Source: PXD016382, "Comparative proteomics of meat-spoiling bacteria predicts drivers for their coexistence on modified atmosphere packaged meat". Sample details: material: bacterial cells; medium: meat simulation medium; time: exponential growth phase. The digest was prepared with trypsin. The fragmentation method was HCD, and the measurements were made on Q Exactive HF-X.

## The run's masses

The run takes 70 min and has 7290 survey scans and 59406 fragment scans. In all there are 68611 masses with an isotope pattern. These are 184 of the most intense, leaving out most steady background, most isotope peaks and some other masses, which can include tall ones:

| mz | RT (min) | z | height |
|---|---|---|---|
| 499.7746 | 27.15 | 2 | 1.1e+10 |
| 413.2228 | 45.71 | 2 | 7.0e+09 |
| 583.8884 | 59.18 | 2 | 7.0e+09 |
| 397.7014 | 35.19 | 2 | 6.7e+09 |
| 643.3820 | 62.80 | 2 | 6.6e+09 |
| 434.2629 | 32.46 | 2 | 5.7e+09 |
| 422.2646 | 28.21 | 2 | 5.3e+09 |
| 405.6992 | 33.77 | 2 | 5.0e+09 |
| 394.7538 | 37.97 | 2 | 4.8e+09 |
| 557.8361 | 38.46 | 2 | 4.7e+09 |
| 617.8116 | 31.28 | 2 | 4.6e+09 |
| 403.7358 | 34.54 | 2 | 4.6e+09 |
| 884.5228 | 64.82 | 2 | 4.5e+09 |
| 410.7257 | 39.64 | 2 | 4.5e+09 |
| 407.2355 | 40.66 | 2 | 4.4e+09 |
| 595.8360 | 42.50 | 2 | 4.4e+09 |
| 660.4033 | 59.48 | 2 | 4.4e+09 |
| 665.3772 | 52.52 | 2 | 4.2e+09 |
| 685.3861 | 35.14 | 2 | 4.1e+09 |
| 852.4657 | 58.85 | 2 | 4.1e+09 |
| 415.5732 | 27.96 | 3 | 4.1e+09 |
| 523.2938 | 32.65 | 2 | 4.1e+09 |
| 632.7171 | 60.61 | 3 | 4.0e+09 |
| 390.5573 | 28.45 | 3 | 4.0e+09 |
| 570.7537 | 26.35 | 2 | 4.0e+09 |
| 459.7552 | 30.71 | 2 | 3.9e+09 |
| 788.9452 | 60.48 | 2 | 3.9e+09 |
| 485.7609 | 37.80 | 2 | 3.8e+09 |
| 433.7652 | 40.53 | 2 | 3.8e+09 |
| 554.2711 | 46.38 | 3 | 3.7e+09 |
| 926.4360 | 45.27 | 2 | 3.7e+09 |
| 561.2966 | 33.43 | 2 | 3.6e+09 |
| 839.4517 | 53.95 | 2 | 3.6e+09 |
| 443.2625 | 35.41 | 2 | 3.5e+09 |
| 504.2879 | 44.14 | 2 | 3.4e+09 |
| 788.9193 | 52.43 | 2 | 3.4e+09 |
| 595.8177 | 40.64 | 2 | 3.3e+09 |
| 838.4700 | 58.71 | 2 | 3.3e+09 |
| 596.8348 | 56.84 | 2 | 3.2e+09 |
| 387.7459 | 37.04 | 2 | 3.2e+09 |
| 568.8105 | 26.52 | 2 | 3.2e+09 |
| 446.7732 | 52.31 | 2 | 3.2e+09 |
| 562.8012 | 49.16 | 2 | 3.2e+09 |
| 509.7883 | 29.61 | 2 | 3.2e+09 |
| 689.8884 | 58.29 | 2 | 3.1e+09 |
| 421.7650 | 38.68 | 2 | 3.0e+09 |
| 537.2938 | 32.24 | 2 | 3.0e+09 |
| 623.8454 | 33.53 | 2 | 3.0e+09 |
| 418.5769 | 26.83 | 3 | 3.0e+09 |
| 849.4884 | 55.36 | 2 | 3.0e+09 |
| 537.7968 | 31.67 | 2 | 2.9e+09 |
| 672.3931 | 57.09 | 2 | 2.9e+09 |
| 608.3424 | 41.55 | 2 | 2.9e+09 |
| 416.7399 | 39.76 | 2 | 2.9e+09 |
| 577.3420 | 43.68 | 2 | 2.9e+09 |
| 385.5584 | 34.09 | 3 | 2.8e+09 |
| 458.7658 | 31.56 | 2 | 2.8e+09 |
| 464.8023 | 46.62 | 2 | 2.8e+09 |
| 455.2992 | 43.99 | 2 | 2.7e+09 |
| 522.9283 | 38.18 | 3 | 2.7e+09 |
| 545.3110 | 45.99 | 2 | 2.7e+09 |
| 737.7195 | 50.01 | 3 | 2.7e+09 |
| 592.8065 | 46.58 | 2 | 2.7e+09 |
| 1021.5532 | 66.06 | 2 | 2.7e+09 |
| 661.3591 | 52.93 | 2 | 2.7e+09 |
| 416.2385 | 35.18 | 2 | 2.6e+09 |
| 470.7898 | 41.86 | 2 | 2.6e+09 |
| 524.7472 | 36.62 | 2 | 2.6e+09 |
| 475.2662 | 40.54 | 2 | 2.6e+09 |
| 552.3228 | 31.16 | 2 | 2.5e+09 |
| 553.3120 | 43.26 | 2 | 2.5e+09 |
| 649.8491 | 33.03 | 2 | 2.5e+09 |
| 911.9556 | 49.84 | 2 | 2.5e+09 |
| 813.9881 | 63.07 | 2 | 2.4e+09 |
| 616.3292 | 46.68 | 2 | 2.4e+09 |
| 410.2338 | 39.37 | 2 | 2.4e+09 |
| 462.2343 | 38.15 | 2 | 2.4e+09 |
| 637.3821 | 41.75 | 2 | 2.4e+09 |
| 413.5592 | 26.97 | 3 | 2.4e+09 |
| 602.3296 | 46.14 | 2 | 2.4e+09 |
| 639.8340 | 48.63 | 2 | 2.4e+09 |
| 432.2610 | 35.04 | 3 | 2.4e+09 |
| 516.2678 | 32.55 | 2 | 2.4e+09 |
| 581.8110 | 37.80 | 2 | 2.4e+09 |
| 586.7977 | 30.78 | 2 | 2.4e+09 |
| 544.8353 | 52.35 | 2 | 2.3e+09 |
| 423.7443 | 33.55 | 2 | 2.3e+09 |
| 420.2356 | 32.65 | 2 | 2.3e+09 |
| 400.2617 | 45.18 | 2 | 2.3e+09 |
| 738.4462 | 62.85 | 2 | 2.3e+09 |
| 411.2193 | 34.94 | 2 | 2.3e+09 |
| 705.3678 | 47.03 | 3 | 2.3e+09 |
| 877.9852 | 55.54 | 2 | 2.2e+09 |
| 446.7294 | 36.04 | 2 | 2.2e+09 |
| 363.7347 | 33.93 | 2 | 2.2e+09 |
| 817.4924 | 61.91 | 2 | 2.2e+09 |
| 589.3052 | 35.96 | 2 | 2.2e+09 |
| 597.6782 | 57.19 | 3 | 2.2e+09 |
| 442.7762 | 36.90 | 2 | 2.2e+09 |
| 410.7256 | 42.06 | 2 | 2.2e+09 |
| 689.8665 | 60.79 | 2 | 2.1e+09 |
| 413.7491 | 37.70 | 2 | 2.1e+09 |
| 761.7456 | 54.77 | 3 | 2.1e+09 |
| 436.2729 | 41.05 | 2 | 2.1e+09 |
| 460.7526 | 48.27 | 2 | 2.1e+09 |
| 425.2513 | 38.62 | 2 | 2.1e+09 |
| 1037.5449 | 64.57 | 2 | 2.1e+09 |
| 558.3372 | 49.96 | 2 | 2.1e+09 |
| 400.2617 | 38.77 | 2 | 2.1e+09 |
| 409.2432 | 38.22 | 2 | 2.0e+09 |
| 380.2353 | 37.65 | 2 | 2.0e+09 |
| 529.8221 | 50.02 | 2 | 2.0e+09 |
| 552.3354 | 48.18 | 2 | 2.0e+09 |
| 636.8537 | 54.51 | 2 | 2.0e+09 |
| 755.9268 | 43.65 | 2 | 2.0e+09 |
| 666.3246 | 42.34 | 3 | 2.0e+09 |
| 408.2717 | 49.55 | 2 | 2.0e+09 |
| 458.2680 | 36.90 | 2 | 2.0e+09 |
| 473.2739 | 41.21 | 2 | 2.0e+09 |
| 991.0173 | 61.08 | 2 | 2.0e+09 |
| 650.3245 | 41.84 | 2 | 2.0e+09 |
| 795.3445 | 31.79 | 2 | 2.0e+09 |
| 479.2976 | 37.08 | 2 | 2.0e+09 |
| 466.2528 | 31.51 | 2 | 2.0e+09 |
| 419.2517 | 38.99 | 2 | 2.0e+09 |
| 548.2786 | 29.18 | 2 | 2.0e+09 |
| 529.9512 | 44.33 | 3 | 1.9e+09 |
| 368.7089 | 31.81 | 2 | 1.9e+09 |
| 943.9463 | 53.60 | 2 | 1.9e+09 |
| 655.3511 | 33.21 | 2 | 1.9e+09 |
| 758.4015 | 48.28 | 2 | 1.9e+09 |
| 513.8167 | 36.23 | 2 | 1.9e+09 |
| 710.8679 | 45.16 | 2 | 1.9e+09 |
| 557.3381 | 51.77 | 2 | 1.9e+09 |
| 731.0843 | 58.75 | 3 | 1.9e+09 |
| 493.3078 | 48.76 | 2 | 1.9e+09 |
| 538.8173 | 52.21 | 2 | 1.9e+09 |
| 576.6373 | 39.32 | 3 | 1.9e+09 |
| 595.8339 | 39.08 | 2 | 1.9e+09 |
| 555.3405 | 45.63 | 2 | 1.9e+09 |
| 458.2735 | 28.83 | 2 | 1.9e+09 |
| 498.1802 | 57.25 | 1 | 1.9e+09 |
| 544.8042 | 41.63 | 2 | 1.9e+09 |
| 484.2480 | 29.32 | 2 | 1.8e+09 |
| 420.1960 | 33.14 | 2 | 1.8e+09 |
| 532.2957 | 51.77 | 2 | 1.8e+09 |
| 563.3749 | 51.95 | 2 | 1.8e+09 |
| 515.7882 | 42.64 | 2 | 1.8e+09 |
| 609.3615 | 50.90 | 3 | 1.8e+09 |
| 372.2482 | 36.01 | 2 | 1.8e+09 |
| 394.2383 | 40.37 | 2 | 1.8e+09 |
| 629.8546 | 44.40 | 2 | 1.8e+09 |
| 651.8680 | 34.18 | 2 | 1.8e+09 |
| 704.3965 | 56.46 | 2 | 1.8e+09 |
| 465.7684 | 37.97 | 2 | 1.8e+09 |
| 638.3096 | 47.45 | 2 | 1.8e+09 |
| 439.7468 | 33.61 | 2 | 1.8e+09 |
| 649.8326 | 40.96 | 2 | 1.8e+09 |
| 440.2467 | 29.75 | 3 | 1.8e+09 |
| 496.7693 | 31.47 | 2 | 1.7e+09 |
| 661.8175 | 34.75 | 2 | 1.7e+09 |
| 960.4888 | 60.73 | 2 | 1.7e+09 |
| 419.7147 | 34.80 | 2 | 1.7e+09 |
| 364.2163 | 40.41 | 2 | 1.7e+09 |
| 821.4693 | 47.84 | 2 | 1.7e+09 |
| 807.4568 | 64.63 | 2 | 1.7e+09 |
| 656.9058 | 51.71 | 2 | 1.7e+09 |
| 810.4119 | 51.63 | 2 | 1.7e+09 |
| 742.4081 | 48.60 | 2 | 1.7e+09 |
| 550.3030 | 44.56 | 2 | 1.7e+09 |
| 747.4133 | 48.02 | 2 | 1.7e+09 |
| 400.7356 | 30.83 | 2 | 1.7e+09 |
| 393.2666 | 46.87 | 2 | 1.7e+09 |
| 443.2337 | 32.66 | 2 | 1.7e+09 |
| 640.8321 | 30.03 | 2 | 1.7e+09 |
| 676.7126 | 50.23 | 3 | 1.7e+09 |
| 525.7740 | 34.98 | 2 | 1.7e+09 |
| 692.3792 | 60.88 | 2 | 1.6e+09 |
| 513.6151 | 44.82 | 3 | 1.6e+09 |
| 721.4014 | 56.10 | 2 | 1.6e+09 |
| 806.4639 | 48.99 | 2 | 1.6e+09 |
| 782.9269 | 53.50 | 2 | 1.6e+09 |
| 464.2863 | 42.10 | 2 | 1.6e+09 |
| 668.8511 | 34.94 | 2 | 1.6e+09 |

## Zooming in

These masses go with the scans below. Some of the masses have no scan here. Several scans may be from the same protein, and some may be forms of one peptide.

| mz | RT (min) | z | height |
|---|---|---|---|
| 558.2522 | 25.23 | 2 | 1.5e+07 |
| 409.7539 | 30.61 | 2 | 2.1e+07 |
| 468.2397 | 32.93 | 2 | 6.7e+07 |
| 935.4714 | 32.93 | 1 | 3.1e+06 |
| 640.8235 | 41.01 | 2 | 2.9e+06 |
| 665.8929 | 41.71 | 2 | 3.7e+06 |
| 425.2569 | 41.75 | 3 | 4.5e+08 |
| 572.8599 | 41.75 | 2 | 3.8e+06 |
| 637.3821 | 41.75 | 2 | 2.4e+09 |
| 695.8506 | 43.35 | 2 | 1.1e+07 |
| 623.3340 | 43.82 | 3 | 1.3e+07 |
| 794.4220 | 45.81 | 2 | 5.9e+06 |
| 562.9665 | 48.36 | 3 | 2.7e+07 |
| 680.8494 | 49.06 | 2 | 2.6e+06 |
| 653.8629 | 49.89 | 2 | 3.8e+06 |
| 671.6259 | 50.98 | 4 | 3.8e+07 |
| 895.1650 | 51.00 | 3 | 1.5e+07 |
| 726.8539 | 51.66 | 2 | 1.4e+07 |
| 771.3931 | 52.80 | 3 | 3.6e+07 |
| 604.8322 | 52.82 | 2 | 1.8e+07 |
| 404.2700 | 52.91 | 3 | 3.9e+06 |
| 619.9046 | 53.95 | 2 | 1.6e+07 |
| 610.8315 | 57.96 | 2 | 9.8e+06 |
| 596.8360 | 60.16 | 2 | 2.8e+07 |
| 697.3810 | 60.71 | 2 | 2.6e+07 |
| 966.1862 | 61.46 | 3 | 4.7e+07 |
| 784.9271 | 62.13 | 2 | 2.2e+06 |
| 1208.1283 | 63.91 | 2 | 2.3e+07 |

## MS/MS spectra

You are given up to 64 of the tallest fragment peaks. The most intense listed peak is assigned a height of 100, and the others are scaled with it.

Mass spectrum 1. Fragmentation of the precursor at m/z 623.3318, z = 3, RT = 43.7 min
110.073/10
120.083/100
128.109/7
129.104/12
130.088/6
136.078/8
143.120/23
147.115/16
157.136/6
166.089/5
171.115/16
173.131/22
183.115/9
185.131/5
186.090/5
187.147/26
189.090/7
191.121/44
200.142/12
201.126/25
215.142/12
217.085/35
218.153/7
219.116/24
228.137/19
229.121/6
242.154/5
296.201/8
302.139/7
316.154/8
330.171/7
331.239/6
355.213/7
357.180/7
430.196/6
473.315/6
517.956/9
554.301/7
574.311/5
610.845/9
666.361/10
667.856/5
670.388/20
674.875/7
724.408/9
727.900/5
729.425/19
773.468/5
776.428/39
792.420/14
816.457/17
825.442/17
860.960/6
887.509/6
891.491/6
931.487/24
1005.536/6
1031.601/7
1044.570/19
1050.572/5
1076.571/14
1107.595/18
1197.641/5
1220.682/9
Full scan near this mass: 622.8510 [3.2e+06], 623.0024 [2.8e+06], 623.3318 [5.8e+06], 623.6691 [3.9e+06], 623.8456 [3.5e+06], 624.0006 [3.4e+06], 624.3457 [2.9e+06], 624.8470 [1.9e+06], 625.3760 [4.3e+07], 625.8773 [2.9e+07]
First choice: FASDVQLGYNGKDVNLK
Estimated probability: 99%
Also possible: none found
From: Phosphocarrier protein HPr (ptsH, A0A1D2KKG1)
Peak labels: {"120.083": "immonium F", "129.104": "y1-H2O+", "130.088": "y1-NH3+", "136.078": "immonium Y", "147.115": "y1+", "191.121": "a2+", "219.116": "b2+", "302.139": "internal SDV", "430.196": "internal SDVQ", "473.315": "y4+", "554.301": "y10++", "574.311": "y16+++", "610.845": "y11++", "666.361": "y12-NH3++", "674.875": "y12++", "724.408": "y13++", "773.468": "y7+", "825.442": "y15++", "860.960": "y16++", "887.509": "y8+", "1050.572": "y9+", "1107.595": "y10+", "1220.682": "y11+"}
Probably co-isolated: AVANVNTTISEK, 2+, precursor 623.85. Ions: b2+ 171.115, b3+ 242.154, y7+ 792.420, y8+ 891.491, y9+ 1005.536, y10+ 1076.571

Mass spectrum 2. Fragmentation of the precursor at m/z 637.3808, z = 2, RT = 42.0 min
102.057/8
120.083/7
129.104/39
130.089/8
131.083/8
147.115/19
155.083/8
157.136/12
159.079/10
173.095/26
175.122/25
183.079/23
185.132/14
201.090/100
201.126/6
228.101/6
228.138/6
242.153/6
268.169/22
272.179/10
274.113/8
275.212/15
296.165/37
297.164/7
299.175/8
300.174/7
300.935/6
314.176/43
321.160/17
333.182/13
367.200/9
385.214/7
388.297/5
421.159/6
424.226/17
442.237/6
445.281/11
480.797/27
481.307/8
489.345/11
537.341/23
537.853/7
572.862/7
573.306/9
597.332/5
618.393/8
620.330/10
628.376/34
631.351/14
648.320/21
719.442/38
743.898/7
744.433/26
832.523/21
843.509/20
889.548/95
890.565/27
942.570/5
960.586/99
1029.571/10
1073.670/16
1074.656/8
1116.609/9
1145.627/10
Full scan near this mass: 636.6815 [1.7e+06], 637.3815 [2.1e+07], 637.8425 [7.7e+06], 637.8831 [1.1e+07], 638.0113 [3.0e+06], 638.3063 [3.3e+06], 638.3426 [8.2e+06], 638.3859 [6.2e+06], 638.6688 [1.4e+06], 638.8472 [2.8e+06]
First choice: EAIAGLTETLKK
Estimated probability: 99%
Also possible: none found
From: Phosphocarrier protein HPr (ptsH, A0A1D2KKG1)
Peak labels: {"102.057": "a1+", "129.104": "y1-H2O+", "130.089": "y1-NH3+", "147.115": "y1+", "157.136": "internal AI-CO", "173.095": "a2+", "183.079": "b2-H2O+", "185.132": "internal AI", "201.090": "b2+", "242.153": "internal IAG", "275.212": "y2+", "296.165": "b3-H2O+", "314.176": "b3+", "367.200": "b4-H2O+", "385.214": "b4+", "388.297": "y3+", "424.226": "b5-H2O+", "442.237": "b5+", "445.281": "y8++", "480.797": "y9++", "489.345": "y4+", "537.341": "y10++", "572.862": "y11++", "618.393": "y5+", "628.376": "p-H2O++", "719.442": "y6+", "832.523": "y7+", "889.548": "y8+", "942.570": "y9-H2O+", "960.586": "y9+", "1073.670": "y10+"}
Probably co-isolated: ASSGEVINAIADK, 2+, precursor 637.84. Ions: b2+ 159.079, y3+ 333.182, y6+ 631.351, y7+ 744.433, y8+ 843.509, y10+ 1029.571, y11+ 1116.609

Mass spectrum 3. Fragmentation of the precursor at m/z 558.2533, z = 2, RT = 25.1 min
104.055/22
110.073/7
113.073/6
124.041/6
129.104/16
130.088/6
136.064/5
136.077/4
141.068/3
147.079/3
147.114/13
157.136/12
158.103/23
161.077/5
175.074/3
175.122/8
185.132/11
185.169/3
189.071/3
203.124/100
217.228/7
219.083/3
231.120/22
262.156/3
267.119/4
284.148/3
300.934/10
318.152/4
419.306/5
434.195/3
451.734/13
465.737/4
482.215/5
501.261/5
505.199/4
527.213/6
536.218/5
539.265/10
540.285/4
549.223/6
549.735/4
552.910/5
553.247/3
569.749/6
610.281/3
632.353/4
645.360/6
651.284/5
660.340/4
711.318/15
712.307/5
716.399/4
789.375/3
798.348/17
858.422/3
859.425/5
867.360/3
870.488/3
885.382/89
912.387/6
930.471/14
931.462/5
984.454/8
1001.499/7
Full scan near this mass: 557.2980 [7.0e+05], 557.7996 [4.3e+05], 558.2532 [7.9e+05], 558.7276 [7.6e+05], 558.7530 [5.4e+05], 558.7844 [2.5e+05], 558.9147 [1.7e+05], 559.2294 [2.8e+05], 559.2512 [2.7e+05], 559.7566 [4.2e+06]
First choice: MVSSGDNYSR
Estimated probability: 99%
Also possible: none found
From: TetR/AcrR family transcriptional regulator (CNY62_04885, A0A1D2KM50)
Peak labels: {"104.055": "immonium M", "136.077": "immonium Y", "147.079": "internal SS-CO", "175.074": "internal SS", "175.122": "y1+", "203.124": "a2+", "231.120": "b2+", "262.156": "y2+", "318.152": "b3+", "434.195": "y8-H2O++", "539.265": "y4+", "549.735": "p-NH3++", "711.318": "y6+", "798.348": "y7+", "885.382": "y8+", "984.454": "y9+"}

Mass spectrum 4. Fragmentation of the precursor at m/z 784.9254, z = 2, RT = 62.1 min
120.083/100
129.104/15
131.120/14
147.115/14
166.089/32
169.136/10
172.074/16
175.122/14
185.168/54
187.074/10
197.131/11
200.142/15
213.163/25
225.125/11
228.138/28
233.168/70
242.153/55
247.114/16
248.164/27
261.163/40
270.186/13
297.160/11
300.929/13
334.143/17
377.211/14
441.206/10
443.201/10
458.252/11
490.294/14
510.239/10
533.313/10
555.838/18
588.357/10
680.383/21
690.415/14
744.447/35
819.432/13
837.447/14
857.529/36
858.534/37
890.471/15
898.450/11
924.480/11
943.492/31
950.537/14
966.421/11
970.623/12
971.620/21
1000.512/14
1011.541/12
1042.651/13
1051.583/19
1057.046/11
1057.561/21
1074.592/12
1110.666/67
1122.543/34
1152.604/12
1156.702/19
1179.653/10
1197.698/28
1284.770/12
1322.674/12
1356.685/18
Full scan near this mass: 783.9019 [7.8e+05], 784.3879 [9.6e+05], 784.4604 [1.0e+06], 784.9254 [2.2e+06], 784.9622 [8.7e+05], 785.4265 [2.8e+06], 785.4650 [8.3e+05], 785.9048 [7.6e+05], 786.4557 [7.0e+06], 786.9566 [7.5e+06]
First choice: LFEQTLM(+15.99)SLLETK
Estimated probability: 99%
Also possible: none found
From: TetR/AcrR family transcriptional regulator (CNY62_04885, A0A1D2KM50)
Peak labels: {"120.083": "immonium F", "129.104": "y1-H2O+", "147.115": "y1+", "233.168": "a2+", "248.164": "y2+", "261.163": "b2+", "377.211": "y3+", "490.294": "y4+", "690.415": "y6+", "819.432": "y7-H2O+", "837.447": "y7+", "950.537": "y8+", "1051.583": "y9+", "1179.653": "y10+"}
Probably co-isolated: GNLGANAILGVSIAAAR, 2+, precursor 784.46. Ions: b2+ 172.074, y1+ 175.122, y6+ 588.357, y8+ 744.447, y9+ 857.529, y10+ 970.623

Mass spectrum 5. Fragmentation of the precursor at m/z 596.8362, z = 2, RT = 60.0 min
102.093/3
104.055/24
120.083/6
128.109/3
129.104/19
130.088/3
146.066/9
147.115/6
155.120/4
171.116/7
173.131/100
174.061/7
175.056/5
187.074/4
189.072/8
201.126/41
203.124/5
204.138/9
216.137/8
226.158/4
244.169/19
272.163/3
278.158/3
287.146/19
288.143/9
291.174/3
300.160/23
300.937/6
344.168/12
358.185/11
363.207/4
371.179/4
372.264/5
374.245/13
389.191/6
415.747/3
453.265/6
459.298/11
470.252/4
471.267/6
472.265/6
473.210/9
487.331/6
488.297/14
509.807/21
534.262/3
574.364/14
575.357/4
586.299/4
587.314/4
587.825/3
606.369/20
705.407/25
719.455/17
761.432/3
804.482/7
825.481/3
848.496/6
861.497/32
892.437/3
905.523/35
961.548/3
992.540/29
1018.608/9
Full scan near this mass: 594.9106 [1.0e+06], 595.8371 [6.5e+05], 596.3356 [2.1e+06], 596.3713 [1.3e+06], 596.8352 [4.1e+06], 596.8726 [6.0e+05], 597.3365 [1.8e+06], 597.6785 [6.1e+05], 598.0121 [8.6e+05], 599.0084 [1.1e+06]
First choice: SIMGVMSLGIGK
Estimated probability: 99%
Also possible: none found
From: Phosphocarrier protein HPr (ptsH, A0A1D2KKG1)
Peak labels: {"104.055": "immonium M", "129.104": "y1-H2O+", "130.088": "y1-NH3+", "147.115": "y1+", "171.116": "internal LG", "173.131": "a2+", "189.072": "internal MG", "201.126": "b2+", "204.138": "y2+", "288.143": "internal MGV", "371.179": "b4-H2O+", "374.245": "y4+", "389.191": "b4+", "470.252": "b5-H2O+", "487.331": "y5+", "574.364": "y6+", "587.825": "p-H2O++", "705.407": "y7+", "804.482": "y8+", "861.497": "y9+", "992.540": "y10+"}

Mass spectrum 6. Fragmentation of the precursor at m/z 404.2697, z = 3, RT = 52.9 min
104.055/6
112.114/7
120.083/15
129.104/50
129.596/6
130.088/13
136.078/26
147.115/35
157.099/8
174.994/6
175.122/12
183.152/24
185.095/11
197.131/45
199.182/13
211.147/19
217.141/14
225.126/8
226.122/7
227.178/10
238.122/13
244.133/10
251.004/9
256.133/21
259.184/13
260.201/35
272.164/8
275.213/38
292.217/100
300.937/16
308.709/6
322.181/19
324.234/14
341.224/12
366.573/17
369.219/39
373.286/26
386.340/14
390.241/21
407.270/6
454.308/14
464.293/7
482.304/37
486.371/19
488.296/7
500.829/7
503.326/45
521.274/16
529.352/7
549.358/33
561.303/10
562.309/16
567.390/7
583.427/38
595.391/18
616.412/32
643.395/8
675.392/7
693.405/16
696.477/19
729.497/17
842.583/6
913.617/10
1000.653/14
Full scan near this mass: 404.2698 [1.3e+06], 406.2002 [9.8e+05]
First choice: LPSALLLLDKK
Estimated probability: 99%
Also possible: none found
From: Uncharacterized protein (BTBSAS_10172, A0A1D2LE98)
Peak labels: {"129.104": "y1-H2O+", "129.596": "y2-NH3++", "130.088": "y1-NH3+", "147.115": "y1+", "183.152": "a2+", "211.147": "b2+", "238.122": "internal PSA-H2O", "256.133": "internal PSA", "272.164": "internal SAL", "275.213": "y2+", "308.709": "y5++", "341.224": "a4+", "366.573": "y10+++", "369.219": "b4+", "390.241": "y3+", "454.308": "a5+", "464.293": "b5-H2O+", "482.304": "b5+", "500.829": "y9++", "503.326": "y4+", "549.358": "y10++", "595.391": "b6+", "616.412": "y5+", "729.497": "y6+", "842.583": "y7+", "913.617": "y8+", "1000.653": "y9+"}

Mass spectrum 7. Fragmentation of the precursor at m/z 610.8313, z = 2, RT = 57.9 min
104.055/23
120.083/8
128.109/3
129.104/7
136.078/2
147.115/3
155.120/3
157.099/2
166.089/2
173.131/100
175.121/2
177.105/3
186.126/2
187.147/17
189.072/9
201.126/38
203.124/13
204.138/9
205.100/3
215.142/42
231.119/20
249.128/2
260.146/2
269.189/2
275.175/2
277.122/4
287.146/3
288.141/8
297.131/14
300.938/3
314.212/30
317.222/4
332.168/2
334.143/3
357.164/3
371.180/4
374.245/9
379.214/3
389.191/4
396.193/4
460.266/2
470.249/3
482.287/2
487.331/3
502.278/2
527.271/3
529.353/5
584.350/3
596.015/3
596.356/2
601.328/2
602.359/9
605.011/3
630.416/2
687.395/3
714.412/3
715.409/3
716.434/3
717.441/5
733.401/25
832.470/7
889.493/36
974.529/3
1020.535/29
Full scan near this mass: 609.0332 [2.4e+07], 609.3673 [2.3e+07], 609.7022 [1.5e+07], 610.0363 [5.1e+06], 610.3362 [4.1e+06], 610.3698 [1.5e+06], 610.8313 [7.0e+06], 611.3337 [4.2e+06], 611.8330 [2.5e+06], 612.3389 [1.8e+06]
Compared with scan 5, the neutral mass is about 27.99 Da heavier. Shared peaks include that scan's b2+, b4+, y1+, y2+, y4+ and y5+. Shifted by that mass: scan 5's y6+ to 602.359, y7+ to 733.401, y8+ to 832.470, y9+ to 889.493, y10+ to 1020.535.
First choice: SIMGVMS(+27.99)LGIGK
Estimated probability: 90%
Also possible: none found
From: Phosphocarrier protein HPr (ptsH, A0A1D2KKG1)
Peak labels: {"104.055": "immonium M", "129.104": "y1-H2O+", "147.115": "y1+", "157.099": "internal GV", "173.131": "a2+", "186.126": "y2-H2O+", "189.072": "internal MG", "201.126": "b2+", "203.124": "internal VM-CO", "204.138": "y2+", "231.119": "internal VM", "288.141": "internal MGV", "317.222": "y3+", "332.168": "b3+", "371.180": "b4-H2O+", "374.245": "y4+", "389.191": "b4+", "470.249": "b5-H2O+", "487.331": "y5+", "584.350": "y6-H2O+", "602.359": "y6+", "733.401": "y7+", "832.470": "y8+", "889.493": "y9+", "1020.535": "y10+"}

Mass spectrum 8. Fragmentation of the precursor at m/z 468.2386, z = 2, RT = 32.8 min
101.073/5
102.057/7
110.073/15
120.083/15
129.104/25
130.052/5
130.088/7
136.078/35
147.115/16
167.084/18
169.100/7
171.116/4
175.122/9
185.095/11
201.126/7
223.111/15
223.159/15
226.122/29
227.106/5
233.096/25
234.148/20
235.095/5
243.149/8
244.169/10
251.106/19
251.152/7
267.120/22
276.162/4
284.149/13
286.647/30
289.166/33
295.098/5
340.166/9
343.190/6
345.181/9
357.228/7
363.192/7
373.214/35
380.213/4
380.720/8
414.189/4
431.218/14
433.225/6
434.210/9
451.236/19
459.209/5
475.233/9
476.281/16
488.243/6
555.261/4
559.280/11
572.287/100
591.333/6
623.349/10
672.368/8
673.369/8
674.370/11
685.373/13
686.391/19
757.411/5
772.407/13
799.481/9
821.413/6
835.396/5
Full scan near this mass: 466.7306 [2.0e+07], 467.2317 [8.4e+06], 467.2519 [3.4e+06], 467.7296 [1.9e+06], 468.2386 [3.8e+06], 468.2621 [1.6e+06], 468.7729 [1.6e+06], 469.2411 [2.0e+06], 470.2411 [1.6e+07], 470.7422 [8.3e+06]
First choice: YSLPADNR
Estimated probability: 99%
Also possible: none found
From: Arginine repressor (argR, A0A1D2LVQ4)
Peak labels: {"136.078": "immonium Y", "175.122": "y1+", "223.111": "a2+", "233.096": "b2-H2O+", "251.106": "b2+", "286.647": "y5++", "289.166": "y2+", "343.190": "y6++", "475.233": "y4+", "555.261": "y5-NH3+", "572.287": "y5+", "685.373": "y6+", "772.407": "y7+"}

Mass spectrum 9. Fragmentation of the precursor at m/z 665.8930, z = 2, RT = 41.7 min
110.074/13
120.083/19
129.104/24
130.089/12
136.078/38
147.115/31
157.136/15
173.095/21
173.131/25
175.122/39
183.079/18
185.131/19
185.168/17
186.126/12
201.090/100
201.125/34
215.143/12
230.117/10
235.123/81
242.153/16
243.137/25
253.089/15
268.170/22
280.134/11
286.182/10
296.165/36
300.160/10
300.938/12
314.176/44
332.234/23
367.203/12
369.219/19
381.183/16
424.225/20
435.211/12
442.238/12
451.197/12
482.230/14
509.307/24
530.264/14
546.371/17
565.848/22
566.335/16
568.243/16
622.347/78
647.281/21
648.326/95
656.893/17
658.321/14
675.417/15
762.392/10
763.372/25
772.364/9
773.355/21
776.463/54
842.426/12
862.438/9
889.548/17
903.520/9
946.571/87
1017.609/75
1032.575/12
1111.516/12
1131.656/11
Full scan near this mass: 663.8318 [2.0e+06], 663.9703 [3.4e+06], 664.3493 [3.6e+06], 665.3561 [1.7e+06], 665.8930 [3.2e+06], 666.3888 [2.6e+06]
Relative to scan 2, the neutral mass is about 57.02 Da heavier. Recurring here: that scan's b2+, b3+, b5+ and y1+. Shifted by that mass: that scan's y2+ to 332.234, y4+ to 546.371, y5+ to 675.417, y6+ to 776.463, y7+ to 889.548.
First choice: EAIAGLTETLK(+57.02)K
Estimated probability: 90%
Also possible: none found
From: Phosphocarrier protein HPr (ptsH, A0A1D2KKG1)
Peak labels: {"129.104": "y1-H2O+", "130.089": "y1-NH3+", "147.115": "y1+", "173.095": "a2+", "183.079": "b2-H2O+", "201.090": "b2+", "242.153": "internal IAG", "286.182": "a3+", "296.165": "b3-H2O+", "314.176": "b3+", "332.234": "y2+", "367.203": "b4-H2O+", "424.225": "b5-H2O+", "442.238": "b5+", "509.307": "y9++", "546.371": "y4+", "565.848": "y10++", "656.893": "p-H2O++", "675.417": "y5+", "776.463": "y6+", "889.548": "y7+", "946.571": "y8+", "1017.609": "y9+"}

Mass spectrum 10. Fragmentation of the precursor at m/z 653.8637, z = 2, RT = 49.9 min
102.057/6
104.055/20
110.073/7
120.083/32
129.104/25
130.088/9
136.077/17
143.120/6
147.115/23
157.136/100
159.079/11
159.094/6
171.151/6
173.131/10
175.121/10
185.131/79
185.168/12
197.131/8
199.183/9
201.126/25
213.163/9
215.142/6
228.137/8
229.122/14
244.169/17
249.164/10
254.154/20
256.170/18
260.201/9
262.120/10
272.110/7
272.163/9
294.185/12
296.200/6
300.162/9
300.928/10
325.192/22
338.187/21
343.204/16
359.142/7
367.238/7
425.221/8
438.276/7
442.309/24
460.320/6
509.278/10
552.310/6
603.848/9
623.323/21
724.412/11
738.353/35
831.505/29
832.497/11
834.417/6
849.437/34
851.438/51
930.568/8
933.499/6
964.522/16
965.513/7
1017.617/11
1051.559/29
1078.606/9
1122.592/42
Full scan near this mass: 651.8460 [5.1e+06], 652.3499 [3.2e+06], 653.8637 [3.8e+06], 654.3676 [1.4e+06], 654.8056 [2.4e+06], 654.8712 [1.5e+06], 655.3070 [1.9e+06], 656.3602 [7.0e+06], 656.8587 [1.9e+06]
First choice: AIASLIDNSQFK
Estimated probability: 99%
Also possible: none found
From: Arginine repressor (argR, A0A1D2LVQ4)
Peak labels: {"120.083": "immonium F", "129.104": "y1-H2O+", "130.088": "y1-NH3+", "147.115": "y1+", "157.136": "a2+", "159.079": "internal AS", "173.131": "internal SL-CO", "185.131": "b2+", "201.126": "internal SL", "229.122": "internal ID", "254.154": "internal IAS-H2O", "256.170": "b3+", "272.163": "internal IAS", "294.185": "y2+", "325.192": "b4-H2O+", "343.204": "b4+", "438.276": "b5-H2O+", "509.278": "y4+", "623.323": "y5+", "738.353": "y6+", "834.417": "y7-NH3+", "851.438": "y7+", "964.522": "y8+", "1051.559": "y9+", "1122.592": "y10+"}

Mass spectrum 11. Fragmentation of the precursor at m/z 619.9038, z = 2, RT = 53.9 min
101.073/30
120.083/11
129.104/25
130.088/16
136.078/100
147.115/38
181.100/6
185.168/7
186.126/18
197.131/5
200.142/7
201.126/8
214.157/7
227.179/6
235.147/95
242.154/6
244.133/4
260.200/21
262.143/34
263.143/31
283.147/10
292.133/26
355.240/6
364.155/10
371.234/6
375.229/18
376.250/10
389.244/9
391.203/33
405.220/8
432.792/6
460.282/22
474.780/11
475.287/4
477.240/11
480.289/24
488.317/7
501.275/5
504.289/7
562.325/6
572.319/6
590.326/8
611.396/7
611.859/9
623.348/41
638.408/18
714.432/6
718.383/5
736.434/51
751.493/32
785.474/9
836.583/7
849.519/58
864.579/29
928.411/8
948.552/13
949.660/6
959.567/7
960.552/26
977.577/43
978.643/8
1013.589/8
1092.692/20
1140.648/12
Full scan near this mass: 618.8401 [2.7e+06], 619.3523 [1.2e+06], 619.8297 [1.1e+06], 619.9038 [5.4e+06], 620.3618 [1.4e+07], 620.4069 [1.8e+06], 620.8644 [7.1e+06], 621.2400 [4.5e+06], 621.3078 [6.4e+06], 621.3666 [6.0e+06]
First choice: RLPSALLLLDK
Estimated probability: 99%
Also possible: none found
From: Uncharacterized protein (BTBSAS_10172, A0A1D2LE98)
Peak labels: {"129.104": "y1-H2O+", "130.088": "y1-NH3+", "147.115": "y1+", "244.133": "y2-H2O+", "262.143": "y2+", "375.229": "y3+", "376.250": "b7++", "432.792": "b8++", "488.317": "y4+", "611.396": "p-NH3++", "638.408": "b6+", "751.493": "b7+", "836.583": "a8+", "864.579": "b8+", "1092.692": "b10+"}

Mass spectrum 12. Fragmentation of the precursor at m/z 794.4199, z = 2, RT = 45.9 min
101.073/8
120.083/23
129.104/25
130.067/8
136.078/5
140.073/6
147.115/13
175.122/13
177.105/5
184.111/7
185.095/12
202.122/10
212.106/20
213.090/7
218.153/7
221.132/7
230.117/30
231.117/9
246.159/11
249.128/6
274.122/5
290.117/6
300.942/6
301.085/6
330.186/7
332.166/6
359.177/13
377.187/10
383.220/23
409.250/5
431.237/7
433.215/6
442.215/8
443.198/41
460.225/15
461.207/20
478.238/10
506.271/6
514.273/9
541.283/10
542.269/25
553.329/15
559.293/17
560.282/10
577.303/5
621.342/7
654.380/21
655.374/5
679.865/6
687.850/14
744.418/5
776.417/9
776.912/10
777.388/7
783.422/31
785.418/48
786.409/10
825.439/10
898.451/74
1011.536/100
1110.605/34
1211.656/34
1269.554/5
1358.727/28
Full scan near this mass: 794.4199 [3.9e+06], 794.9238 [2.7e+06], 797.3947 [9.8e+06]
First choice: QTFTVIDETGIHAR
Estimated probability: 99%
Also possible: none found
From: Phosphocarrier protein HPr (ptsH, A0A1D2KKG1)
Peak labels: {"101.073": "a1+", "120.083": "immonium F", "175.122": "y1+", "202.122": "a2+", "212.106": "b2-H2O+", "213.090": "b2-NH3+", "221.132": "internal TF-CO", "230.117": "b2+", "231.117": "internal TF-H2O", "246.159": "y2+", "249.128": "internal TF", "359.177": "b3-H2O+", "377.187": "b3+", "383.220": "y3+", "460.225": "b4-H2O+", "461.207": "b4-NH3+", "478.238": "b4+", "506.271": "y9++", "553.329": "y5+", "559.293": "b5-H2O+", "560.282": "b5-NH3+", "577.303": "b5+", "654.380": "y6+", "679.865": "y12++", "783.422": "y7+", "785.418": "p-H2O++", "898.451": "y8+", "1011.536": "y9+", "1110.605": "y10+", "1211.656": "y11+", "1358.727": "y12+"}

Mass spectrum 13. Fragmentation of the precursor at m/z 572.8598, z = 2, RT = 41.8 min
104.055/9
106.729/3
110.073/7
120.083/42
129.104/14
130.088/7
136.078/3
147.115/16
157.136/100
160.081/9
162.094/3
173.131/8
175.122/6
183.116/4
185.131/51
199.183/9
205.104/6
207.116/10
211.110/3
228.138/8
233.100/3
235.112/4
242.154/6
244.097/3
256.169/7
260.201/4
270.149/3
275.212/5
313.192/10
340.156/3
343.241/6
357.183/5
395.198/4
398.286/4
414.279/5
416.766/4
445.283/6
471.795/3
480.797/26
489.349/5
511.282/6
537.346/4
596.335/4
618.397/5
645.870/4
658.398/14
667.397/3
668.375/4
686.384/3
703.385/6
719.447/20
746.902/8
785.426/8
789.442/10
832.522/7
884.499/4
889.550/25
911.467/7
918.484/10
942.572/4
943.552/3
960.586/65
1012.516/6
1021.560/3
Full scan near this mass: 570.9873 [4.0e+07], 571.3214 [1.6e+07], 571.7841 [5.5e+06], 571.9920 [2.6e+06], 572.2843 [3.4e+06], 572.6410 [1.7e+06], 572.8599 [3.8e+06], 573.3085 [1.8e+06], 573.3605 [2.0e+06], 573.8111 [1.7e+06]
Compared with scan 2, this peptide measures about 129.04 Da lighter. The two peak together, so the shorter may have broken off the longer in the ion source. The peaks in common include that scan's y4+, y5+, y6+, y7+, y8+, y8++, y9+ and y9++. Shifted by that mass: scan 2's b3+ to 185.131 (b2+ here), b4+ to 256.169 (b3+ here), b5+ to 313.192 (b4+ here).
First choice: AIAGLTETLKK
Estimated probability: 99%
Also possible: none found
From: Phosphocarrier protein HPr (ptsH, A0A1D2KKG1)
Peak labels: {"129.104": "y1-H2O+", "130.088": "y1-NH3+", "147.115": "y1+", "157.136": "a2+", "185.131": "b2+", "242.154": "internal IAG", "256.169": "b3+", "275.212": "y2+", "313.192": "b4+", "343.241": "internal TLK", "416.766": "y7++", "445.283": "y8++", "471.795": "y9-H2O++", "480.797": "y9++", "489.349": "y4+", "618.397": "y5+", "719.447": "y6+", "832.522": "y7+", "889.550": "y8+", "942.572": "y9-H2O+", "943.552": "y9-NH3+", "960.586": "y9+"}

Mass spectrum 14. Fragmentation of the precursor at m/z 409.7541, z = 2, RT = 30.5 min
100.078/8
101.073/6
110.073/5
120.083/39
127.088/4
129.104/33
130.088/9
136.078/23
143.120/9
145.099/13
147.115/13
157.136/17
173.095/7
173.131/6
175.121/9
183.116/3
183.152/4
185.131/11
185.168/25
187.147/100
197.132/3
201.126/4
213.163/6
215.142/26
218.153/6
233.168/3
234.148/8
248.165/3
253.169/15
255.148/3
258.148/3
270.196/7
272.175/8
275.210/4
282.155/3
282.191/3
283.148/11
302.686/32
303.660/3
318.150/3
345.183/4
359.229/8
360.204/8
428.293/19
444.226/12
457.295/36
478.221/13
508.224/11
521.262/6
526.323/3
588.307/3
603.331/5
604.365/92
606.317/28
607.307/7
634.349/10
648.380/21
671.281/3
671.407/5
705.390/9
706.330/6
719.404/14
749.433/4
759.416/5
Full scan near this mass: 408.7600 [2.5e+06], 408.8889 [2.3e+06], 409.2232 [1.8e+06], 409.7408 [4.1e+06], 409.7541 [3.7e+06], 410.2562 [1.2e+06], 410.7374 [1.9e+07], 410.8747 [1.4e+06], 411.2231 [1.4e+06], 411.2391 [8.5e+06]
First choice: TLFGKPR
Estimated probability: 98%
Also possible: none found
From: Uncharacterized protein (BTBSAS_10172, A0A1D2LE98)
Peak labels: {"120.083": "immonium F", "175.121": "y1+", "187.147": "a2+", "197.132": "b2-H2O+", "215.142": "b2+", "255.148": "y2-NH3+", "272.175": "y2+", "302.686": "y5++", "359.229": "y6++", "457.295": "y4+", "604.365": "y5+"}

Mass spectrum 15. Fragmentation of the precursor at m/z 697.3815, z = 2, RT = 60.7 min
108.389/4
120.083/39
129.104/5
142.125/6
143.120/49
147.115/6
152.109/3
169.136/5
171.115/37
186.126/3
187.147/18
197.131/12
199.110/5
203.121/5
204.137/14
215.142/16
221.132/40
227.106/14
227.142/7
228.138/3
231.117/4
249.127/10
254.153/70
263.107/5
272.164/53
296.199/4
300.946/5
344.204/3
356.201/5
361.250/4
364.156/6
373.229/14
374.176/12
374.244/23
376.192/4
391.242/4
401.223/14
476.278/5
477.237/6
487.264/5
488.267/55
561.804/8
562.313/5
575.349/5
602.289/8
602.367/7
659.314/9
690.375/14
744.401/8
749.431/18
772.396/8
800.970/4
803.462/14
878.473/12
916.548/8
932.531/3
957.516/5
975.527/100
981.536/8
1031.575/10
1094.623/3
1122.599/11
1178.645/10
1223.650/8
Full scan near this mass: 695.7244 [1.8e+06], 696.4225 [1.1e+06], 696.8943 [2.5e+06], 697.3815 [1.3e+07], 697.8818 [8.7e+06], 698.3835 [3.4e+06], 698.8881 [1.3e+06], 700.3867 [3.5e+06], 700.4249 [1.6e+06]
First choice: GITFPEFIDGIGK
Estimated probability: 99%
Also possible: none found
From: Uncharacterized protein (BTBSAS_10172, A0A1D2LE98)
Peak labels: {"120.083": "immonium F", "129.104": "y1-H2O+", "143.120": "a2+", "147.115": "y1+", "171.115": "b2+", "186.126": "y2-H2O+", "187.147": "internal IT-CO", "197.131": "internal IT-H2O", "199.110": "internal PE-CO", "204.137": "y2+", "215.142": "internal IT", "221.132": "internal TF-CO", "227.106": "internal PE", "228.138": "internal GIG", "231.117": "internal TF-H2O", "249.127": "internal TF", "254.153": "b3-H2O+", "272.164": "b3+", "374.176": "internal FPE", "374.244": "y4+", "376.192": "internal FID", "401.223": "b4-H2O+", "487.264": "internal PEFI", "488.267": "y9++", "561.804": "y10++", "602.289": "internal PEFID", "659.314": "internal PEFIDG", "749.431": "y7+", "878.473": "y8+", "957.516": "y9-H2O+", "975.527": "y9+", "1122.599": "y10+", "1223.650": "y11+"}

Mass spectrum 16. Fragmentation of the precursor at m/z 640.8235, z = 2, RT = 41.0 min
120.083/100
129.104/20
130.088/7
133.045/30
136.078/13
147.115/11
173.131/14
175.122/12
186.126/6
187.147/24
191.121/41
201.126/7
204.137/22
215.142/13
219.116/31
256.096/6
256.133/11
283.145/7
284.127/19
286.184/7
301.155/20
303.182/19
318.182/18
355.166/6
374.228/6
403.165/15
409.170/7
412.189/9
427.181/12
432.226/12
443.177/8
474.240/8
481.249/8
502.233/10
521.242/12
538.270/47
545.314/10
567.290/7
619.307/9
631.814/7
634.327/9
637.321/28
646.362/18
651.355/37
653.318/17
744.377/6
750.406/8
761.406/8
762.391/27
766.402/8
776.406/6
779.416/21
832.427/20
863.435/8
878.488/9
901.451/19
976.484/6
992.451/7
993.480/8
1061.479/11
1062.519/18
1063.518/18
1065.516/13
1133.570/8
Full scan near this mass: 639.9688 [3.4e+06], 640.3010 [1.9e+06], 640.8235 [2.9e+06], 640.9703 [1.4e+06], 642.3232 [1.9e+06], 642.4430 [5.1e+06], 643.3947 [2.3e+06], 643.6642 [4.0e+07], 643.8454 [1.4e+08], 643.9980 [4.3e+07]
Against scan 1, the neutral mass is about 587.34 Da lighter. Recurring here: that scan's b2+ and y1+. Moved by the same mass, divided by the ion's charge: scan 1's y16++ to 567.290 (y11++ here).
First choice: FASD(-18.01)VQLGYNGK
Estimated probability: 55%
Also possible: FAS(-18.01)DVQLGYNGK (30%)
The fragments leave the site open.
From: Phosphocarrier protein HPr (ptsH, A0A1D2KKG1)
Peak labels (top candidate): {"120.083": "immonium F", "129.104": "y1-H2O+", "130.088": "y1-NH3+", "136.078": "immonium Y", "147.115": "y1+", "186.126": "y2-H2O+", "191.121": "a2+", "204.137": "y2+", "219.116": "b2+", "256.096": "internal ASD(-18.01)", "284.127": "internal SD(-18.01)V", "301.155": "y3-NH3+", "318.182": "y3+", "355.166": "internal ASD(-18.01)V", "403.165": "b4+", "412.189": "internal SD(-18.01)VQ", "474.240": "a5+", "481.249": "y4+", "502.233": "b5+", "521.242": "y5-NH3+", "538.270": "y5+", "567.290": "y11++", "631.814": "p-H2O++", "634.327": "y6-NH3+", "651.355": "y6+", "762.391": "y7-NH3+", "779.416": "y7+", "878.488": "y8+", "1133.570": "y11+"}

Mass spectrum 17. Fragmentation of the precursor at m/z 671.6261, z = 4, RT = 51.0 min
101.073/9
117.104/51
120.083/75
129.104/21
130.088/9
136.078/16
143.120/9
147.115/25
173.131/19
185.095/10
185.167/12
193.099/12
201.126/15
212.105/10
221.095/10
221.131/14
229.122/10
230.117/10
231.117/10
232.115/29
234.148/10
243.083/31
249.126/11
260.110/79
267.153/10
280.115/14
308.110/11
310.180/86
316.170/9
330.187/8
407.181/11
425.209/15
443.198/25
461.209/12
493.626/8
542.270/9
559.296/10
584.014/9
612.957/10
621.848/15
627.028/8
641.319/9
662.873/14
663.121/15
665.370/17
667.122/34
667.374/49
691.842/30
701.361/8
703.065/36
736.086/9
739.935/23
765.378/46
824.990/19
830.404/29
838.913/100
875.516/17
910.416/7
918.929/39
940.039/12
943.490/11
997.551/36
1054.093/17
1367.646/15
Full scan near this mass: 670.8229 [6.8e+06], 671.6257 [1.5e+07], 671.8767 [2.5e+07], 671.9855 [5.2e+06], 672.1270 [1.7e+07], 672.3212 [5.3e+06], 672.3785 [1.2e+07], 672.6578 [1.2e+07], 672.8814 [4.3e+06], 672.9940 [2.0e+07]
First choice: QTFTVIDETGIHARPATLLVQSASK
Estimated probability: 90%
Also possible: none found
From: Phosphocarrier protein HPr (ptsH, A0A1D2KKG1)
Peak labels: {"101.073": "a1+", "120.083": "immonium F", "129.104": "y1-H2O+", "130.088": "y1-NH3+", "147.115": "y1+", "212.105": "b2-H2O+", "230.117": "b2+", "234.148": "y2+", "310.180": "y6++", "461.209": "b4-NH3+", "493.626": "y14+++", "559.296": "b5-H2O+", "584.014": "y17+++", "627.028": "y18+++", "665.370": "y19+++", "667.122": "p-H2O++++", "667.374": "p-NH3++++", "703.065": "y20+++", "736.086": "y21+++", "739.935": "y14++", "824.990": "y16++", "875.516": "y17++", "940.039": "y18++", "997.551": "y19++", "1054.093": "y20++"}

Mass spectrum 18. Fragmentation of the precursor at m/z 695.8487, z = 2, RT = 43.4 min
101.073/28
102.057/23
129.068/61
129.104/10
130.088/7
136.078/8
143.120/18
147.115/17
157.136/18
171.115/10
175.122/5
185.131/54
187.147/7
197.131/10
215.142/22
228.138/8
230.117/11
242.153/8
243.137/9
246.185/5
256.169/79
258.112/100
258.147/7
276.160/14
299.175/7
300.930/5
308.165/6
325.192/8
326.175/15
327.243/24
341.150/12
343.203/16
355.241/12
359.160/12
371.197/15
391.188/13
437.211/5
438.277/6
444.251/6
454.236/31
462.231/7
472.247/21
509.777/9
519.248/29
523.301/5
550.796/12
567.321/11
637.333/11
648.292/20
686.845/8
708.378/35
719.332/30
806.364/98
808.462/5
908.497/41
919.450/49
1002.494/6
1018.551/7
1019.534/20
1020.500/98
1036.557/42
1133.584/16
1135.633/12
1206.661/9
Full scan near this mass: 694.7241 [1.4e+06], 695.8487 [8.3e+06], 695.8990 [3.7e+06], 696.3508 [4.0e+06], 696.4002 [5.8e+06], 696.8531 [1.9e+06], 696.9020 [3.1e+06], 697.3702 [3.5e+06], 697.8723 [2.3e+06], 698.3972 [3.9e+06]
First choice: GAEITISAEGADEK
Estimated probability: 99%
Also possible: none found
From: Phosphocarrier protein HPr (ptsH, A0A1D2KKG1)
Peak labels: {"101.073": "a2+", "102.057": "immonium E", "129.068": "b2+", "129.104": "y1-H2O+", "130.088": "y1-NH3+", "147.115": "y1+", "187.147": "internal IT-CO", "197.131": "internal IT-H2O", "215.142": "internal IT", "230.117": "a3+", "243.137": "internal EI", "258.112": "b3+", "258.147": "y2-H2O+", "276.160": "y2+", "343.203": "a4+", "371.197": "b4+", "391.188": "y3+", "444.251": "a5+", "454.236": "b5-H2O+", "462.231": "y4+", "472.247": "b5+", "519.248": "y5+", "567.321": "b6-H2O+", "648.292": "y6+", "686.845": "p-H2O++", "719.332": "y7+", "806.364": "y8+", "919.450": "y9+", "1002.494": "y10-H2O+", "1020.500": "y10+", "1133.584": "y11+"}

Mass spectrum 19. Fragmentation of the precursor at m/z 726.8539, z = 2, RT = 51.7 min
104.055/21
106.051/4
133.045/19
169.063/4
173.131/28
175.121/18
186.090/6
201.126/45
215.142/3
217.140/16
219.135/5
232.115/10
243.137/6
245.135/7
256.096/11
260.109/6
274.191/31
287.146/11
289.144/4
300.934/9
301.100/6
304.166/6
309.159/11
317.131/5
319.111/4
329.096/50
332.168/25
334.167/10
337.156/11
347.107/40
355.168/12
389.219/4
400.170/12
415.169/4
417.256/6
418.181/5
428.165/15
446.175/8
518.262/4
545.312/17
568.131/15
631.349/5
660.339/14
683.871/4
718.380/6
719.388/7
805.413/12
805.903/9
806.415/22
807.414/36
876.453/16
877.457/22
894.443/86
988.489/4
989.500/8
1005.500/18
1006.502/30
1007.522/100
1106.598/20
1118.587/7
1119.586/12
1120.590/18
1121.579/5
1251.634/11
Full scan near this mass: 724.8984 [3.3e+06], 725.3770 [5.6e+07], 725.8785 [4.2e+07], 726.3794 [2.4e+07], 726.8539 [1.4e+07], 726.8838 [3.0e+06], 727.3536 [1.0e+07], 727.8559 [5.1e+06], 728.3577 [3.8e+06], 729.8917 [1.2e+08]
First choice: EGC(+57.02)VLSFDQLER
Estimated probability: 99%
Also possible: none found
From: Uncharacterized protein (BTBSAS_10172, A0A1D2LE98)
Peak labels: {"133.045": "immonium C(cam)", "169.063": "b2-H2O+", "175.121": "y1+", "215.142": "internal LE-CO", "232.115": "internal C(+57.02)V-CO", "243.137": "internal LE", "260.109": "internal C(+57.02)V", "304.166": "y2+", "317.131": "internal GC(+57.02)V", "319.111": "a3+", "329.096": "b3-H2O+", "347.107": "b3+", "418.181": "a4+", "428.165": "b4-H2O+", "446.175": "b4+", "545.312": "y4+", "660.339": "y5+", "807.414": "y6+", "894.443": "y7+", "1007.522": "y8+", "1106.598": "y9+"}
Probably co-isolated: SLMIEASSIEDVR, 2+, precursor 725.38. Ions: b2+ 201.126, y2+ 274.191, b3+ 332.168, y3+ 389.219, y4+ 518.262, y5+ 631.349, y6+ 718.380, y7+ 805.413, y8+ 876.453, y9+ 1005.500, y10+ 1118.587

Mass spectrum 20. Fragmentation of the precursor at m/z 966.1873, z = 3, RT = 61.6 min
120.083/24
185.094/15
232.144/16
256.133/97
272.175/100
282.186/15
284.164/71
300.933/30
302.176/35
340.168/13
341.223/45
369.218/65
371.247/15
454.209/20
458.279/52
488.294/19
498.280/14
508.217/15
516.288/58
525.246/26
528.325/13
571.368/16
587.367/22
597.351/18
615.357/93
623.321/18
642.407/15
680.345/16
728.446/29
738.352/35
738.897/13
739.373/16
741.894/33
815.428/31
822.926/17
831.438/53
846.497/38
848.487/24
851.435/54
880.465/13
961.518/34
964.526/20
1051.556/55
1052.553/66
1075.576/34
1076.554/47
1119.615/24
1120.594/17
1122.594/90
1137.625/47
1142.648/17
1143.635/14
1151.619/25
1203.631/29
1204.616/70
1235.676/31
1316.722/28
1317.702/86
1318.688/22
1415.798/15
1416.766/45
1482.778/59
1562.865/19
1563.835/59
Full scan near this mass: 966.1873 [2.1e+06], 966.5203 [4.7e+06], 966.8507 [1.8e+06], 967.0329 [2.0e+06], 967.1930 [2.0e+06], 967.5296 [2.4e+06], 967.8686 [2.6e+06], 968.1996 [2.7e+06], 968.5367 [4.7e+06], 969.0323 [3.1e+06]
Against scan 10, the neutral mass is about 1589.83 Da heavier. The peaks in common include that scan's y5+, y6+, y7+, y8+, y9+ and y10+.
First choice: VNNTLIMHTLPGNANAIASLIDNSQFK
Estimated probability: 90%
Also possible: none found
From: Arginine repressor (argR, A0A1D2LVQ4)
Peak labels: {"120.083": "immonium F", "340.168": "internal PGNA", "369.218": "internal TLPG", "454.209": "internal PGNAN", "525.246": "internal PGNANA", "623.321": "y5+", "738.352": "y6+", "738.897": "b14++", "822.926": "b16-NH3++", "831.438": "b16++", "851.435": "y7+", "880.465": "y17++", "964.526": "y8+", "1051.556": "y9+", "1119.615": "b10-H2O+", "1120.594": "b10-NH3+", "1122.594": "y10+", "1137.625": "b10+", "1235.676": "y11+"}
Probably co-isolated: STIFPSFVGTTIAVYDGR, 2+, precursor 966.01. Ions: y2+ 232.144, b3+ 302.176, y6+ 680.345, y10+ 1052.553, y11+ 1151.619, y14+ 1482.778

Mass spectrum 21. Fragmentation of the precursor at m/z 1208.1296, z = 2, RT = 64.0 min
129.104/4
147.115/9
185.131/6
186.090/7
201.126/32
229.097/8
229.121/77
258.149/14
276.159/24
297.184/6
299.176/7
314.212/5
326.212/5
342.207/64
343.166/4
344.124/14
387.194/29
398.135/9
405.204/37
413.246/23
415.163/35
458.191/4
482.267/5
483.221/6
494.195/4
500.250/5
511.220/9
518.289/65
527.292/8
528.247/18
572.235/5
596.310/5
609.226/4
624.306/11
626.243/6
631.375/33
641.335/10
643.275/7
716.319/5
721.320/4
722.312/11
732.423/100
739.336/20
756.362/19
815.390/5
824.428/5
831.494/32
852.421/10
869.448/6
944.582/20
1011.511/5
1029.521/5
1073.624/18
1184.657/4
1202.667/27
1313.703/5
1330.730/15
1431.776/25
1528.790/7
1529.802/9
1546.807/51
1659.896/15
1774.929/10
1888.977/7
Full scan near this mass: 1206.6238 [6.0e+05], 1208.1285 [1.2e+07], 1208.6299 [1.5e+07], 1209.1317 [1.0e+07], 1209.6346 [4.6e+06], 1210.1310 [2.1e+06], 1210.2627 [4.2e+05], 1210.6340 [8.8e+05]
First choice: DLIANNDIDTQEELVTLLEEK
Estimated probability: 99%
Also possible: none found
From: Arginine repressor (argR, A0A1D2LVQ4)
Peak labels: {"129.104": "y1-H2O+", "147.115": "y1+", "185.131": "internal IA", "186.090": "internal AN", "201.126": "a2+", "229.097": "internal NN", "229.121": "b2+", "258.149": "y2-H2O+", "276.159": "y2+", "299.176": "internal IAN", "314.212": "a3+", "342.207": "b3+", "343.166": "internal NDI", "344.124": "internal NND", "387.194": "y3-H2O+", "405.204": "y3+", "413.246": "b4+", "415.163": "internal ANND", "518.289": "y4+", "527.292": "b5+", "624.306": "b6-NH3+", "631.375": "y5+", "641.335": "b6+", "732.423": "y6+", "739.336": "b7-NH3+", "756.362": "b7+", "831.494": "y7+", "852.421": "b8-NH3+", "869.448": "b8+", "944.582": "y8+", "1073.624": "y9+", "1184.657": "y10-H2O+", "1202.667": "y10+", "1313.703": "y11-NH3+", "1330.730": "y11+", "1431.776": "y12+", "1528.790": "y13-H2O+", "1529.802": "y13-H2O+ M+1", "1546.807": "y13+", "1659.896": "y14+", "1774.929": "y15+", "1888.977": "y16+"}

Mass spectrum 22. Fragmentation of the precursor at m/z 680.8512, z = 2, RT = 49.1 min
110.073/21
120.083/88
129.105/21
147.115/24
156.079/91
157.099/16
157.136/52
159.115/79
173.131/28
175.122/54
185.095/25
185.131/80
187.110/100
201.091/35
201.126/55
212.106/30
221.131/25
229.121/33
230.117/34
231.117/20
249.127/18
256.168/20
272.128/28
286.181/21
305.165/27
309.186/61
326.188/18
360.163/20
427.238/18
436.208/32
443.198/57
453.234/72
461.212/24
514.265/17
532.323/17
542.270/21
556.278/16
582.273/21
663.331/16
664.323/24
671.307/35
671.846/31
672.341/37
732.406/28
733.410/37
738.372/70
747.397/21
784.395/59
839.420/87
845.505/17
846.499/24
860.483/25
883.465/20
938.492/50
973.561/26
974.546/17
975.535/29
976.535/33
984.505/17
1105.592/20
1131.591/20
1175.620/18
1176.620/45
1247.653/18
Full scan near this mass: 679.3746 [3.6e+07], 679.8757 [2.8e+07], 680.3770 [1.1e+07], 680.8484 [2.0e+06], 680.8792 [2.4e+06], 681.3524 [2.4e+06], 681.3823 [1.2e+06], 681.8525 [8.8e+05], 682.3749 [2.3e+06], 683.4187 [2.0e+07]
Relative to scan 12, the neutral mass is about 227.14 Da lighter. The peaks in common include that scan's b2+. Moved by the same mass: that scan's y3+ to 156.079 (y1+ here), y5+ to 326.188 (y3+ here), y6+ to 427.238 (y4+ here), y7+ to 556.278 (y5+ here), y8+ to 671.307 (y6+ here).
First choice: QTFTVIDETGIH
Estimated probability: 99%
Also possible: none found
From: Phosphocarrier protein HPr (ptsH, A0A1D2KKG1)
Peak labels: {"110.073": "immonium H", "120.083": "immonium F", "156.079": "y1+", "212.106": "b2-H2O+", "230.117": "b2+", "326.188": "y3+", "360.163": "b3-NH3+", "427.238": "y4+", "461.212": "b4-NH3+", "556.278": "y5+", "671.307": "y6+", "671.846": "p-H2O++", "672.341": "p-NH3++", "784.395": "y7+", "883.465": "y8+", "984.505": "y9+", "1131.591": "y10+"}

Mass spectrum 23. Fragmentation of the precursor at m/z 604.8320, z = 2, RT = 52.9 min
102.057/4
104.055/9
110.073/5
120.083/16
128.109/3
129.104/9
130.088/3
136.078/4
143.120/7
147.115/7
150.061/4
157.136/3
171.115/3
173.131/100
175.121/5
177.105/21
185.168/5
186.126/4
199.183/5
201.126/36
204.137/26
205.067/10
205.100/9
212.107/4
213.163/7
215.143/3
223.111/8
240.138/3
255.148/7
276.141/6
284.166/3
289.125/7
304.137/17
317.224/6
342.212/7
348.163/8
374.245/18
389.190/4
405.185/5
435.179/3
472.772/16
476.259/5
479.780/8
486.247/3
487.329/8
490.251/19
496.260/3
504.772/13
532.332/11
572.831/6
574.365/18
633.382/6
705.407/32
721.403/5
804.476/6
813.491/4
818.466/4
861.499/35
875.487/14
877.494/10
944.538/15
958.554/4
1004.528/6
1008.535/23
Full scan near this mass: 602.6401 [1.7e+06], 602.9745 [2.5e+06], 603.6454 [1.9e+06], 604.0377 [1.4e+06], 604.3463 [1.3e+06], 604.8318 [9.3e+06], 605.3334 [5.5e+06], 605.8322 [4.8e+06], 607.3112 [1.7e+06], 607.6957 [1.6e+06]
Relative to scan 5, this peptide measures about 15.99 Da heavier. Shared peaks include that scan's y1+, y2+, y4+, y5+, y6+, y7+, y8+ and y9+. Moved by the same mass: that scan's b4+ to 405.185, y10+ to 1008.535.
First choice: SIM(+15.99)GVMSLGIGK
Estimated probability: 99%
Also possible: none found
From: Phosphocarrier protein HPr (ptsH, A0A1D2KKG1)
Peak labels: {"104.055": "immonium M", "129.104": "y1-H2O+", "130.088": "y1-NH3+", "143.120": "internal LG-CO", "147.115": "y1+", "171.115": "internal LG", "173.131": "a2+", "186.126": "y2-H2O+", "201.126": "b2+", "204.137": "y2+", "205.067": "internal M(+15.99)G", "284.166": "b3-CH4SO+", "304.137": "internal M(+15.99)GV", "317.224": "y3+", "348.163": "b3+", "374.245": "y4+", "389.190": "internal MSLG", "405.185": "b4+", "435.179": "internal M(+15.99)GVM", "472.772": "y10-CH4SO++", "486.247": "b5-H2O+", "487.329": "y5+", "496.260": "y10-NH3++", "504.772": "y10++", "572.831": "p-CH4SO++", "574.365": "y6+", "705.407": "y7+", "804.476": "y8+", "861.499": "y9+", "944.538": "y10-CH4SO+", "1008.535": "y10+"}

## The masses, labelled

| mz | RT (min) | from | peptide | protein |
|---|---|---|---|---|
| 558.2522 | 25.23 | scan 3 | MVSSGDNYSR | TetR/AcrR family transcriptional regulator (A0A1D2KM50) |
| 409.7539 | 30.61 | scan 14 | TLFGKPR | Uncharacterized protein (A0A1D2LE98) |
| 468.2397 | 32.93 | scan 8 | YSLPADNR | argR |
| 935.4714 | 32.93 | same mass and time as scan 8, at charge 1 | YSLPADNR | argR |
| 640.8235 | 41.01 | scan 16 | FASD(-18.01)VQLGYNGK (site uncertain) | ptsH |
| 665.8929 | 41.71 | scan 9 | EAIAGLTETLK(+57.02)K | ptsH |
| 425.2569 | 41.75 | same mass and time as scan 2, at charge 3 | EAIAGLTETLKK | ptsH |
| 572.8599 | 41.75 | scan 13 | AIAGLTETLKK | ptsH |
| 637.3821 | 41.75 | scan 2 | EAIAGLTETLKK | ptsH |
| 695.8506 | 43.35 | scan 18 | GAEITISAEGADEK | ptsH |
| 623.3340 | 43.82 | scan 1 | FASDVQLGYNGKDVNLK | ptsH |
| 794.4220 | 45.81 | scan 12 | QTFTVIDETGIHAR | ptsH |
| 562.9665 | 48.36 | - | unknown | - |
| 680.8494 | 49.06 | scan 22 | QTFTVIDETGIH | ptsH |
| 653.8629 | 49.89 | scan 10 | AIASLIDNSQFK | argR |
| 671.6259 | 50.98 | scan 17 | QTFTVIDETGIHARPATLLVQSASK | ptsH |
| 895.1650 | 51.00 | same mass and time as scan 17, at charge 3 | QTFTVIDETGIHARPATLLVQSASK | ptsH |
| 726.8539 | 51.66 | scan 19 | EGC(+57.02)VLSFDQLER | Uncharacterized protein (A0A1D2LE98) |
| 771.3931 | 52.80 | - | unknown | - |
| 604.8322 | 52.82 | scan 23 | SIM(+15.99)GVMSLGIGK | ptsH |
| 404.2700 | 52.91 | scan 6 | LPSALLLLDKK | Uncharacterized protein (A0A1D2LE98) |
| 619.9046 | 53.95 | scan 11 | RLPSALLLLDK | Uncharacterized protein (A0A1D2LE98) |
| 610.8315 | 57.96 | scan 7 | SIMGVMS(+27.99)LGIGK | ptsH |
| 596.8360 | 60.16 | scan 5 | SIMGVMSLGIGK | ptsH |
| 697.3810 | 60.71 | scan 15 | GITFPEFIDGIGK | Uncharacterized protein (A0A1D2LE98) |
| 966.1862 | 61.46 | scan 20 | VNNTLIMHTLPGNANAIASLIDNSQFK | argR |
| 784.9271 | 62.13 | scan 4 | LFEQTLM(+15.99)SLLETK | TetR/AcrR family transcriptional regulator (A0A1D2KM50) |
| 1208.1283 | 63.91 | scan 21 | DLIANNDIDTQEELVTLLEEK | argR |

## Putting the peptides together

- Scans 1, 2, 5, 7, 9, 12, 13, 16, 17, 18, 22 and 23: 9 peptides of Phosphocarrier protein HPr (ptsH, A0A1D2KKG1). These scans cover residues 4-83 of its 88 residues.
- Scans 3 and 4: 2 peptides of TetR/AcrR family transcriptional regulator (CNY62_04885, A0A1D2KM50). These scans cover residues 12-24 and 159-168 of its 180 residues.
- Scans 6, 11, 14, 15 and 19: 5 peptides of Uncharacterized protein (BTBSAS_10172, A0A1D2LE98). These scans cover residues 27-39, 41-52, 172-178 and 199-210 of its 258 residues.
- Scans 8, 10, 20 and 21: 4 peptides of Arginine repressor (argR, A0A1D2LVQ4). These scans cover residues 12-32, 62-69 and 90-116 of its 149 residues.